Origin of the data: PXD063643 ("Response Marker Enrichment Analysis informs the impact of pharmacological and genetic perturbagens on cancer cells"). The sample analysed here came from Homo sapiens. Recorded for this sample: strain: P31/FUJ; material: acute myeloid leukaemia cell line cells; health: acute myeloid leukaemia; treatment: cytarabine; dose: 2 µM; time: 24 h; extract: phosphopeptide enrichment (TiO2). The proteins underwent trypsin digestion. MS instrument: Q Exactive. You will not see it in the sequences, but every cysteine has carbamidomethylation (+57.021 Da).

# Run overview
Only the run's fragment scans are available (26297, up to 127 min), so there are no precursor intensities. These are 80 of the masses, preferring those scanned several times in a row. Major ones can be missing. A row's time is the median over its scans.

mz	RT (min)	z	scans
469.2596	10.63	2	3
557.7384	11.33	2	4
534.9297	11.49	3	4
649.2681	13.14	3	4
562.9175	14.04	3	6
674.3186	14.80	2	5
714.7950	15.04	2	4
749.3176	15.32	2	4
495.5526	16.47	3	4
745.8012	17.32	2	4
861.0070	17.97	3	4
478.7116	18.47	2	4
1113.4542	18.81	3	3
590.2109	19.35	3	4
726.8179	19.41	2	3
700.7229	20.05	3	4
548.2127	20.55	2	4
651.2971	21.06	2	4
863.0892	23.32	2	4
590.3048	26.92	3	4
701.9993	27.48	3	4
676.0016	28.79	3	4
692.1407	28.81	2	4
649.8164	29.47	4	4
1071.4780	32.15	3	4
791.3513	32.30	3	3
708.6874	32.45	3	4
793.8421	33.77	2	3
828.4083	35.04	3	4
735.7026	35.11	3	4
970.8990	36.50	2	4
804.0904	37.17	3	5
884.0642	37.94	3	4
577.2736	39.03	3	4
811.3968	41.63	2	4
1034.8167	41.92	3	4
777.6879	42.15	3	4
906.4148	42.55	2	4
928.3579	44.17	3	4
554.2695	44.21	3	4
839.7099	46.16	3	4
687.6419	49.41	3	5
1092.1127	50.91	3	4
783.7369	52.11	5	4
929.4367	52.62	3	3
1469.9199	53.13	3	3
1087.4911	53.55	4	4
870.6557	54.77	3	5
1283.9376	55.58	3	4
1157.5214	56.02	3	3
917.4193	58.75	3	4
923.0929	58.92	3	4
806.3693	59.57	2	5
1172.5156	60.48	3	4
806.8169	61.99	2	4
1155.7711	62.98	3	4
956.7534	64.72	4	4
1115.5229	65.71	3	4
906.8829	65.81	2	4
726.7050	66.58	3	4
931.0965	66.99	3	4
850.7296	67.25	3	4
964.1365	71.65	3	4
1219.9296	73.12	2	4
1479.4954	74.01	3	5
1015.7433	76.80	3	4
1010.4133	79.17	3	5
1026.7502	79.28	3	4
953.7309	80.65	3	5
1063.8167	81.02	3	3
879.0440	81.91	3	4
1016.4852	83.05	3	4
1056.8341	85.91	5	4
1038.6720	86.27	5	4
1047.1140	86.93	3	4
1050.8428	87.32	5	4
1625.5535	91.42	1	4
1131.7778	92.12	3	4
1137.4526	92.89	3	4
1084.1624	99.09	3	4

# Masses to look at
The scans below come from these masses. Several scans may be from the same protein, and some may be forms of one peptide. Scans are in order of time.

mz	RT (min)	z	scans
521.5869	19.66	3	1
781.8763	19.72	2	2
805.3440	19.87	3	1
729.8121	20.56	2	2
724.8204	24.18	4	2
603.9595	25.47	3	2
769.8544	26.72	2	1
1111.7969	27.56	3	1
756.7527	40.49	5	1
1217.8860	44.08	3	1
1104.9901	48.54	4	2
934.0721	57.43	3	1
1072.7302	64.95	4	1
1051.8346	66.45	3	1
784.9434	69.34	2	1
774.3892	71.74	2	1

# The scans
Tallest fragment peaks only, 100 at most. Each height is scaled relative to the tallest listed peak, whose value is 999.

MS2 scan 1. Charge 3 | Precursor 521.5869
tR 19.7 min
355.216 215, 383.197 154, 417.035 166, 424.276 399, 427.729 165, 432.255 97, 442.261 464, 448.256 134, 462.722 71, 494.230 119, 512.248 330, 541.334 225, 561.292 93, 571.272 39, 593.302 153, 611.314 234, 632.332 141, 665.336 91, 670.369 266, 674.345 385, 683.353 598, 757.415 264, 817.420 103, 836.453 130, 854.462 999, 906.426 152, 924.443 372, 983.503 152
Proposed peptide: VGS[Phospho]QKEPSEVPTPK (99%)
Ions assigned: 427.729 -> y8++ | 442.261 -> y4+ | 462.722 -> b9-H3PO4++ | 541.334 -> y5+ | 611.314 -> b6-H3PO4+ | 670.369 -> y6+ | 683.353 -> y13-H3PO4++ | 757.415 -> y7+ | 836.453 -> y8-H2O+ | 854.462 -> y8+ | 924.443 -> b9-H3PO4+ | 983.503 -> y9+

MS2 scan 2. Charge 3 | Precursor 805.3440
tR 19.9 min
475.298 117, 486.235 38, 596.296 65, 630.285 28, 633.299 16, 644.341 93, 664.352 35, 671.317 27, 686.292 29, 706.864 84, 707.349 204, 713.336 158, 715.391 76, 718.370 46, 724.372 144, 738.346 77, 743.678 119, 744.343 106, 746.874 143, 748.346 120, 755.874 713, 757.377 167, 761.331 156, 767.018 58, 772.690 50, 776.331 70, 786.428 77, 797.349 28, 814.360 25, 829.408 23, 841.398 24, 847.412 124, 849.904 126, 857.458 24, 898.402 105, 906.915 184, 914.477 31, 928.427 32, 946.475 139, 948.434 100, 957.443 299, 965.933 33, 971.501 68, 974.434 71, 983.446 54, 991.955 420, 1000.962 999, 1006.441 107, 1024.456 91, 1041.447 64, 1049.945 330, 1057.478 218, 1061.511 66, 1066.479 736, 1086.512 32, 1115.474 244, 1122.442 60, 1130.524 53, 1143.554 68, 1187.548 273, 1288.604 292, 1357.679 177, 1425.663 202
Proposed peptide: SPMSTNSSVHTGS[Phospho]DVEQDAEKK (90%); or SPMSTNSSVHT[Phospho]GSDVEQDAEKK (10%)
Ions assigned, taking the likeliest candidate: 713.336 -> y13-H3PO4++ | 718.370 -> y6+ | 772.690 -> precursor-H3PO4+++ | 776.331 -> y21+++ | 829.408 -> y7-H2O+ | 847.412 -> y7+ | 849.904 -> y16-H3PO4++ | 906.915 -> y17-H3PO4++ | 946.475 -> y8+ | 957.443 -> y18-H3PO4++ | 1000.962 -> y19-H3PO4++ | 1006.441 -> y18++ | 1041.447 -> y19-NH3++ | 1049.945 -> y19++ | 1061.511 -> y9+ | 1066.479 -> y20-H3PO4++ | 1115.474 -> y20++ | 1130.524 -> y10-H3PO4+ | 1187.548 -> y11-H3PO4+ | 1288.604 -> y12-H3PO4+ | 1425.663 -> y13-H3PO4+

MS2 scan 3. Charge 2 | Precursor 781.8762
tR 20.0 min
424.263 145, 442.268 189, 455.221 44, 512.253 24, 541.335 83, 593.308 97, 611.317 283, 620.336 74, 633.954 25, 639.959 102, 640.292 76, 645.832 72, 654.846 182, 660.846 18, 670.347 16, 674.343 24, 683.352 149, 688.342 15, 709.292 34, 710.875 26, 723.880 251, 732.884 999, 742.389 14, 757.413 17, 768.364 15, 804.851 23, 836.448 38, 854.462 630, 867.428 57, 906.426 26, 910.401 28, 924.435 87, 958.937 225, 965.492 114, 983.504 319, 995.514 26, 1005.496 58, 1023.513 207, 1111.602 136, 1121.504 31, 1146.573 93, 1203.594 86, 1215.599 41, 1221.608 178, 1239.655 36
The same neutral mass as scan 1, at another charge and at about the same time. Shared peaks include scan 1's y4+, y5+, y7+, y8+ and y9+.
Proposed peptide: VGS[Phospho]QKEPSEVPTPK (99%)
Ions assigned: 424.263 -> y4-H2O+ | 442.268 -> y4+ | 512.253 -> b10-H3PO4++ | 541.335 -> y5+ | 611.317 -> b6-H3PO4+ | 620.336 -> y11++ | 654.846 -> y12-H3PO4++ | 683.352 -> y13-H3PO4++ | 709.292 -> b6+ | 732.884 -> precursor-H3PO4++ | 757.413 -> y7+ | 836.448 -> y8-H2O+ | 854.462 -> y8+ | 924.435 -> b9-H3PO4+ | 965.492 -> y9-H2O+ | 983.504 -> y9+ | 1023.513 -> b10-H3PO4+ | 1111.602 -> y10+ | 1121.504 -> b10+ | 1221.608 -> b12-H3PO4+ | 1239.655 -> y11+

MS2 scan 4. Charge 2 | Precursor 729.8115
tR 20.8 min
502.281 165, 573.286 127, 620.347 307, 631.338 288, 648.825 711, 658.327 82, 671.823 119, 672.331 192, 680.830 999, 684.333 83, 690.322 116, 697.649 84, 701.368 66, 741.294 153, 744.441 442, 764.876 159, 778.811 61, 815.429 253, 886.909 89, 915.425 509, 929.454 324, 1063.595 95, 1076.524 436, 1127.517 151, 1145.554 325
Proposed peptide: SQS[Phospho]FNNQAFHAK (80%); or S[Phospho]QSFNNQAFHAK (15%)
Ions assigned, taking the likeliest candidate: 502.281 -> y4+ | 573.286 -> y10-H3PO4++ | 680.830 -> precursor-H3PO4++ | 701.368 -> y6+ | 815.429 -> y7+ | 929.454 -> y8+ | 1076.524 -> y9+ | 1145.554 -> y10-H3PO4+

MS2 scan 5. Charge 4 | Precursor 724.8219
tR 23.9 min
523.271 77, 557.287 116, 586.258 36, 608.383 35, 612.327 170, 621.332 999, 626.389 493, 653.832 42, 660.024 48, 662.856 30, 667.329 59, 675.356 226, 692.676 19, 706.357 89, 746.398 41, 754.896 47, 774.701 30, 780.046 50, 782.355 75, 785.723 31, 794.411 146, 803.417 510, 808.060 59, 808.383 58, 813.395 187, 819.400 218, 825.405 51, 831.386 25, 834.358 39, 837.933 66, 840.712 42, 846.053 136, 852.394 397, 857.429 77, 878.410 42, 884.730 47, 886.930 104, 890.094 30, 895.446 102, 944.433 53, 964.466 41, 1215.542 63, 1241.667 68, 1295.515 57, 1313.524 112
Proposed peptide: MITNSLNHDS[Phospho]PPST[Phospho]PPRRPDTSTSK (75%); or MITNSLNHDS[Phospho]PPS[Phospho]TPPRRPDTSTSK (10%)
Ions assigned, taking the likeliest candidate: 523.271 -> y5+ | 612.327 -> y11-H2O++ | 621.332 -> y11++ | 662.856 -> y12-H3PO4++ | 706.357 -> y13-H3PO4++ | 754.896 -> y14-H3PO4++ | 803.417 -> y15-H3PO4++ | 852.394 -> y15++ | 884.730 -> y23+++ | 886.930 -> y16-H3PO4++ | 944.433 -> y17-H3PO4++ | 1241.667 -> y11+

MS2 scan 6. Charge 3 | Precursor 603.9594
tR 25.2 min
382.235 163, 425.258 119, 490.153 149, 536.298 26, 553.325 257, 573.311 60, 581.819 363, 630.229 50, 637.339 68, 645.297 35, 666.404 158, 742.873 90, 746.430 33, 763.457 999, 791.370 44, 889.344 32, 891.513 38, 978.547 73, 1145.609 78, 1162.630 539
Proposed peptide: ASPS[Phospho]PQPSSQPLQIHR (50%); or AS[Phospho]PSPQPSSQPLQIHR (35%)
Ions assigned, taking the likeliest candidate: 382.235 -> y6++ | 425.258 -> y3+ | 536.298 -> y4-NH3+ | 553.325 -> y4+ | 573.311 -> y10-NH3++ | 581.819 -> y10++ | 630.229 -> b6-H2O+ | 637.339 -> y11-NH3++ | 666.404 -> y5+ | 746.430 -> y6-NH3+ | 763.457 -> y6+ | 891.513 -> y7+ | 978.547 -> y8+ | 1145.609 -> y10-NH3+ | 1162.630 -> y10+

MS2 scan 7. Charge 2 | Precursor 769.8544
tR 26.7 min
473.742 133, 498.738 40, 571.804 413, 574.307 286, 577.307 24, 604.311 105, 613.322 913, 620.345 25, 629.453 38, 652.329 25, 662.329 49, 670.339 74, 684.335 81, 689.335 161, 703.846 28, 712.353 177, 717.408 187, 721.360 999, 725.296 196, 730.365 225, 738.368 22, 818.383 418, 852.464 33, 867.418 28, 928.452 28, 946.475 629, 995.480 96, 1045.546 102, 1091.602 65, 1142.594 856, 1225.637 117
Proposed peptide: TNT[Phospho]PVKEDWNVR (99%)
Ions assigned: 473.742 -> y7++ | 571.804 -> y9++ | 574.307 -> y4+ | 613.322 -> y10-H3PO4++ | 670.339 -> y11-H3PO4++ | 689.335 -> y5+ | 818.383 -> y6+ | 867.418 -> b8-H3PO4+ | 928.452 -> y7-H2O+ | 946.475 -> y7+ | 1045.546 -> y8+ | 1142.594 -> y9+ | 1225.637 -> y10-H3PO4+

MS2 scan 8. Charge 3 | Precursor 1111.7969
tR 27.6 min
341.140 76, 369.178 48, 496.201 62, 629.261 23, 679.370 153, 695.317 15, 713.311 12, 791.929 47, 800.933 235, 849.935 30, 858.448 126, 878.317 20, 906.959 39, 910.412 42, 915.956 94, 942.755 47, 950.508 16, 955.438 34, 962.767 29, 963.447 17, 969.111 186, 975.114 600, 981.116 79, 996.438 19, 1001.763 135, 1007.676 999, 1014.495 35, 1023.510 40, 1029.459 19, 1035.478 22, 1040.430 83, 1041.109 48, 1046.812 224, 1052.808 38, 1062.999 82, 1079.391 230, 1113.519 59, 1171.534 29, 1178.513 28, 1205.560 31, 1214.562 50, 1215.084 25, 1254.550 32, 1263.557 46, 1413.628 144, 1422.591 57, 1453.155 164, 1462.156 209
Proposed peptide: S[Phospho]QPPGEDS[Phospho]DTDVDDDSRPPGRPAEVHLER (30%); or S[Phospho]QPPGEDSDT[Phospho]DVDDDSRPPGRPAEVHLER (20%); or SQPPGEDS[Phospho]DT[Phospho]DVDDDSRPPGRPAEVHLER (5%)
Ions assigned, taking the likeliest candidate: 496.201 -> PPGED internal | 679.370 -> y12++ | 791.929 -> y14-H2O++ | 800.933 -> y14++ | 849.935 -> y15-NH3++ | 858.448 -> y15++ | 906.959 -> y16-H2O++ | 915.956 -> y16++ | 950.508 -> y8+ | 1014.495 -> y18-NH3++ | 1263.557 -> y22-NH3++ | 1413.628 -> y25-H2O++ | 1422.591 -> y25++ | 1462.156 -> y26-H2O++

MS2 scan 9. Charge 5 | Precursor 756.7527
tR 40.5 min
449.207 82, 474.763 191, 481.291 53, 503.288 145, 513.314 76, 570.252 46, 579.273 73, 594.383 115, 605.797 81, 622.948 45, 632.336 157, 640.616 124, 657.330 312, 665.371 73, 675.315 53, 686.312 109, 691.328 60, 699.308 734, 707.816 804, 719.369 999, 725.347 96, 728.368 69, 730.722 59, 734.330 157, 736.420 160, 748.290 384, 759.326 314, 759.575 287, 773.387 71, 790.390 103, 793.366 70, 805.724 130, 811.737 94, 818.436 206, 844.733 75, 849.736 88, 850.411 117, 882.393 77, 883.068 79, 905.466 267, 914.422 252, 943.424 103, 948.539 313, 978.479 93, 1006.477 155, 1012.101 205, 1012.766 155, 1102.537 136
Proposed peptide: KTQQLHPVLQKPS[Phospho]VFGNDSDDDDETSVSESLQR (35%); or KTQQLHPVLQKPSVFGNDSDDDDET[Phospho]SVSESLQR (30%); or KTQQLHPVLQKPSVFGNDS[Phospho]DDDDETSVSESLQR (20%)
Ions assigned, taking the likeliest candidate: 503.288 -> y4+ | 632.336 -> y5+ | 719.369 -> y6+ | 736.420 -> b6+ | 805.724 -> b21+++ | 818.436 -> y7+ | 882.393 -> b23+++ | 905.466 -> y8+

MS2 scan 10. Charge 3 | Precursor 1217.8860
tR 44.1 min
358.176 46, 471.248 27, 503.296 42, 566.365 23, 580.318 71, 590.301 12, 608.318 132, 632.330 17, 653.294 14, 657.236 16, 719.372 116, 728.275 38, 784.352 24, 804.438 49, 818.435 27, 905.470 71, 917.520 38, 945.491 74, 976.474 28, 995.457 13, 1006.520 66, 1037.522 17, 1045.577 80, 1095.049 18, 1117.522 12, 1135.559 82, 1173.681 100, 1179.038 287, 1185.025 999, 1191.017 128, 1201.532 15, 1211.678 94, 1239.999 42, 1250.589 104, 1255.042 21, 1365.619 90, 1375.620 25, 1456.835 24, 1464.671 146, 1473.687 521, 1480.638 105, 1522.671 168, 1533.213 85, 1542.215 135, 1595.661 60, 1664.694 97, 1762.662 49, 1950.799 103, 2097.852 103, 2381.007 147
Proposed peptide: TQQLHPVLQKPSVFGNDS[Phospho]DDDDETSVSESLQR (99%)
Ions assigned: 358.176 -> b3+ | 471.248 -> b4+ | 503.296 -> y4+ | 566.365 -> PVLQK internal | 580.318 -> a5+ | 590.301 -> b5-H2O+ | 608.318 -> b5+ | 632.330 -> y5+ | 719.372 -> y6+ | 804.438 -> b7+ | 818.435 -> y7+ | 905.470 -> y8+ | 917.520 -> b8+ | 945.491 -> b17++ | 1006.520 -> y9+ | 1037.522 -> b19-H3PO4++ | 1045.577 -> b9+ | 1095.049 -> b20-H3PO4++ | 1135.559 -> y10+ | 1173.681 -> b10+ | 1191.017 -> y22-H3PO4++ | 1201.532 -> b21++ | 1239.999 -> y22++ | 1250.589 -> y11+ | 1255.042 -> y23-H3PO4++ | 1365.619 -> y12+ | 1375.620 -> y25-H3PO4++ | 1456.835 -> b13+ | 1473.687 -> y27-H3PO4++ | 1480.638 -> y13+ | 1522.671 -> y27++ | 1542.215 -> y28-H3PO4++ | 1595.661 -> y14+ | 1664.694 -> y15-H3PO4+ | 1762.662 -> y15+ | 1950.799 -> y18-H3PO4+ | 2097.852 -> y19-H3PO4+ | 2381.007 -> y22-H3PO4+

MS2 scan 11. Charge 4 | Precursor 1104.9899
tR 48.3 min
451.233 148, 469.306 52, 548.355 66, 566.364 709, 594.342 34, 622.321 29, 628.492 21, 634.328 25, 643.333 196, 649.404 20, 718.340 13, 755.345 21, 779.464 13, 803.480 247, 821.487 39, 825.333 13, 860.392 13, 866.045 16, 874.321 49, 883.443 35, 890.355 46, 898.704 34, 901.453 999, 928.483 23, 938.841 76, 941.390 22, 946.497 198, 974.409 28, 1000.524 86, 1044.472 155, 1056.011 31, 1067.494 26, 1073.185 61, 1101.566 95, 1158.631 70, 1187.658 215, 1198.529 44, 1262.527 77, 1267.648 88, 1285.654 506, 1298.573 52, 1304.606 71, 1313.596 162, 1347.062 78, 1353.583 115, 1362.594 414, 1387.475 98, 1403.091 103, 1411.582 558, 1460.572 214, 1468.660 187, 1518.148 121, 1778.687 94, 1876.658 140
Proposed peptide: VLPSISLS[Phospho]PGPQPPKS[Phospho]PGPHS[Phospho]EEEDEAEPSTVPGT[Phospho]PPPKK (40%); or VLPS[Phospho]ISLSPGPQPPKS[Phospho]PGPHS[Phospho]EEEDEAEPSTVPGT[Phospho]PPPKK (15%); or VLPSIS[Phospho]LSPGPQPPKS[Phospho]PGPHS[Phospho]EEEDEAEPSTVPGT[Phospho]PPPKK (15%); or VLPS[Phospho]ISLS[Phospho]PGPQPPKS[Phospho]PGPHSEEEDEAEPSTVPGT[Phospho]PPPKK (5%)
Ions assigned, taking the likeliest candidate: 451.233 -> y8++ | 469.306 -> y4+ | 566.364 -> y5+ | 594.342 -> y12-H3PO4++ | 634.328 -> y12-H2O++ | 643.333 -> y12++ | 649.404 -> y6-H3PO4+ | 779.464 -> b8-H3PO4+ | 803.480 -> y8-H3PO4+ | 883.443 -> y8-H2O+ | 901.453 -> y8+ | 1000.524 -> y9+ | 1067.494 -> b20++ | 1101.566 -> y10+ | 1158.631 -> b12-H3PO4+ | 1187.658 -> y12-H3PO4+ | 1267.648 -> y12-H2O+ | 1285.654 -> y12+

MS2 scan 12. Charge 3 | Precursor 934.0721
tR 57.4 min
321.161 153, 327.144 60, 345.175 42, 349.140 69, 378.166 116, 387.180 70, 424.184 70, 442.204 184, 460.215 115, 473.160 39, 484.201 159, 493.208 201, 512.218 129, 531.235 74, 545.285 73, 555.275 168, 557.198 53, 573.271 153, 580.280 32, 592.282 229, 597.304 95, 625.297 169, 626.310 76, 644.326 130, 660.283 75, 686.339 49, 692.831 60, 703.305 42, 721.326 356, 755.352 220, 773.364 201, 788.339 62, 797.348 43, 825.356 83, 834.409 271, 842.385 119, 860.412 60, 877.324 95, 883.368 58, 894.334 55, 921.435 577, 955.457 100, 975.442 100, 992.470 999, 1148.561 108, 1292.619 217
Proposed peptide: AGGYYLEEDTLS[Phospho]EGSGVASLEVDCAK (45%); or AGGYYLEEDT[Phospho]LSEGSGVASLEVDCAK (40%)
Ions assigned, taking the likeliest candidate: 493.208 -> y4+ | 512.218 -> b5+ | 592.282 -> y5+ | 597.304 -> a6+ | 625.297 -> b6+ | 703.305 -> y6-H2O+ | 721.326 -> y6+ | 834.409 -> y7+ | 883.368 -> b8+ | 921.435 -> y8+ | 975.442 -> y9-NH3+ | 992.470 -> y9+ | 1148.561 -> y11+ | 1292.619 -> y13+

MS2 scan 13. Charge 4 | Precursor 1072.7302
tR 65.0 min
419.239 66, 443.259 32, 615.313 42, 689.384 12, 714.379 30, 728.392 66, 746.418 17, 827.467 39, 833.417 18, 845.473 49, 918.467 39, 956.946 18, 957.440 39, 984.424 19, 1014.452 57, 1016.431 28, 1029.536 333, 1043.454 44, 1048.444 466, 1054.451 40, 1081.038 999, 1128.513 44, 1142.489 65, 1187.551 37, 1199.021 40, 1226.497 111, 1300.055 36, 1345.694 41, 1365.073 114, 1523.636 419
Proposed peptide: FIVTLDGVPS[Phospho]PPGYM[Oxidation]SDQEEDMCFEGMKPVNQTAASNK as its M+2 isotope (35%); or FIVTLDGVPSPPGY[Phospho]M[Oxidation]SDQEEDMCFEGMKPVNQTAASNK as its M+2 isotope (15%); or FIVTLDGVPSPPGYM[Oxidation]S[Phospho]DQEEDMCFEGMKPVNQTAASNK as its M+2 isotope (10%)
Ions assigned, taking the likeliest candidate: 443.259 -> b4-H2O+ | 689.384 -> b6+ | 728.392 -> b7-H2O+ | 746.418 -> b7+ | 827.467 -> b8-H2O+ | 833.417 -> y8+ | 845.473 -> b8+ | 956.946 -> y17++ | 957.440 -> y17++ isotope | 1014.452 -> y18++ | 1029.536 -> y10+ | 1199.021 -> y21-NH3++ | 1300.055 -> y23-NH3++ | 1345.694 -> y13+

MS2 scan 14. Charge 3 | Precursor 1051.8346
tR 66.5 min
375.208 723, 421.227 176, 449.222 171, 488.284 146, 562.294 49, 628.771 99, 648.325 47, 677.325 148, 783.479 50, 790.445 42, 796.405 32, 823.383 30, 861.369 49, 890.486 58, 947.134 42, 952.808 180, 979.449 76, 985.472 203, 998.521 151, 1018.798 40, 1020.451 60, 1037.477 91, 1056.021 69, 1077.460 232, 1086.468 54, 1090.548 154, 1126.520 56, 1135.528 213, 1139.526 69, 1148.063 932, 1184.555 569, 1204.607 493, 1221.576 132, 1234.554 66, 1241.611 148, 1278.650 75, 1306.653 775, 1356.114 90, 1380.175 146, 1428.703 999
Proposed peptide: AQPFGFIDS[Phospho]DTDAEEERIPATPVVIPMK (95%)
Ions assigned: 375.208 -> y3+ | 488.284 -> y4+ | 648.325 -> b6+ | 677.325 -> PFGFID internal | 783.479 -> y7+ | 790.445 -> y14++ | 890.486 -> y16++ | 985.472 -> y26+++ | 998.521 -> y18++ | 1056.021 -> y19++ | 1090.548 -> y20-H3PO4++ | 1139.526 -> y20++ | 1148.063 -> y21-H3PO4++ | 1204.607 -> y22-H3PO4++ | 1234.554 -> b22++ | 1306.653 -> y24-H3PO4++ | 1380.175 -> y25-H3PO4++ | 1428.703 -> y26-H3PO4++

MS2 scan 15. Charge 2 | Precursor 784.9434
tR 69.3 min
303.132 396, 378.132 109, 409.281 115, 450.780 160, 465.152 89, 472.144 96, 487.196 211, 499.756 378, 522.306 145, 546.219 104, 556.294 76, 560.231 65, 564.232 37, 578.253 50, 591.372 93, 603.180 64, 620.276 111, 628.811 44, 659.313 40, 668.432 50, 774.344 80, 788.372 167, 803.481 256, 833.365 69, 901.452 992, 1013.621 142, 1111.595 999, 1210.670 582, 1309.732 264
Proposed peptide: KQS[Phospho]PVPALPIVVQL (99%)
Ions assigned: 409.281 -> PIVV internal | 499.756 -> b9++ | 522.306 -> b5-H3PO4+ | 556.294 -> b10++ | 620.276 -> b5+ | 668.432 -> y6+ | 788.372 -> b7+ | 803.481 -> b8-H3PO4+ | 901.452 -> b8+ | 1013.621 -> b10-H3PO4+ | 1111.595 -> b10+ | 1210.670 -> b11+ | 1309.732 -> b12+

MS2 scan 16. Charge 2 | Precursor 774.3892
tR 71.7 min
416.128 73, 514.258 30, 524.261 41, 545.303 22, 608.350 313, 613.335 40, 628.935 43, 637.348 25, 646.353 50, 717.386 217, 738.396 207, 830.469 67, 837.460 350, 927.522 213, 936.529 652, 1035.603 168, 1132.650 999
Proposed peptide: AYT[Phospho]PVVVTLWYR (99%)
Ions assigned: 416.128 -> b3+ | 514.258 -> b5-H3PO4+ | 524.261 -> y3+ | 608.350 -> y10-H3PO4++ | 613.335 -> b6-H3PO4+ | 637.348 -> y4+ | 738.396 -> y5+ | 837.460 -> y6+ | 936.529 -> y7+ | 1035.603 -> y8+ | 1132.650 -> y9+

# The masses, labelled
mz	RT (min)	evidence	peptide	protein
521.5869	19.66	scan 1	VGS[Phospho]QKEPSEVPTPK	HMGA1
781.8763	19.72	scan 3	VGS[Phospho]QKEPSEVPTPK	HMGA1
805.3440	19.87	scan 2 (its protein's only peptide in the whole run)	SPMSTNSSVHTGS[Phospho]DVEQDAEKK (site uncertain)	ZMYND8 (rests on one peptide)
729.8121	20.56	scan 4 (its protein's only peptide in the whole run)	SQS[Phospho]FNNQAFHAK (site uncertain)	PPP4R4 (rests on one peptide)
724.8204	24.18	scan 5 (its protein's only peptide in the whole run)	MITNSLNHDS[Phospho]PPST[Phospho]PPRRPDTSTSK (site uncertain)	C19orf47 (rests on one peptide)
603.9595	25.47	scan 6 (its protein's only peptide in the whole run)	ASPS[Phospho]PQPSSQPLQIHR (site uncertain)	EML4 (rests on one peptide)
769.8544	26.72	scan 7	TNT[Phospho]PVKEDWNVR	GTF2I
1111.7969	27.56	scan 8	S[Phospho]QPPGEDS[Phospho]DTDVDDDSRPPGRPAEVHLER (only a guess)	MDC1, if the peptide is right
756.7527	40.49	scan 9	KTQQLHPVLQKPS[Phospho]VFGNDSDDDDETSVSESLQR (site uncertain)	NSRP1
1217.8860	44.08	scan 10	TQQLHPVLQKPSVFGNDS[Phospho]DDDDETSVSESLQR	NSRP1
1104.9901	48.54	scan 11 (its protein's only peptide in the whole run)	VLPSISLS[Phospho]PGPQPPKS[Phospho]PGPHS[Phospho]EEEDEAEPSTVPGT[Phospho]PPPKK (only a guess)	RAD9A, if the peptide is right (rests on one peptide)
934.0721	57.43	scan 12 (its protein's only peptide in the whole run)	AGGYYLEEDTLS[Phospho]EGSGVASLEVDCAK (site uncertain)	ARHGAP30 (rests on one peptide)
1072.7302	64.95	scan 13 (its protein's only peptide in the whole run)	FIVTLDGVPS[Phospho]PPGYM[Oxidation]SDQEEDMCFEGMKPVNQTAASNK as its M+2 isotope (only a guess)	ZC3H14, if the peptide is right (rests on one peptide)
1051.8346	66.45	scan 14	AQPFGFIDS[Phospho]DTDAEEERIPATPVVIPMK	MDC1
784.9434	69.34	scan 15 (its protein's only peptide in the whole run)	KQS[Phospho]PVPALPIVVQL	HERC2 (rests on one peptide)
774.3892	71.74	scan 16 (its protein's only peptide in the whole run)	AYT[Phospho]PVVVTLWYR	CDK11B (rests on one peptide)

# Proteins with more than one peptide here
- Scans 9 and 10: 2 peptides of Nuclear speckle splicing regulatory protein 1 (NSRP1, Q9H0G5). These scans cover residues 15-47 of its 558 residues.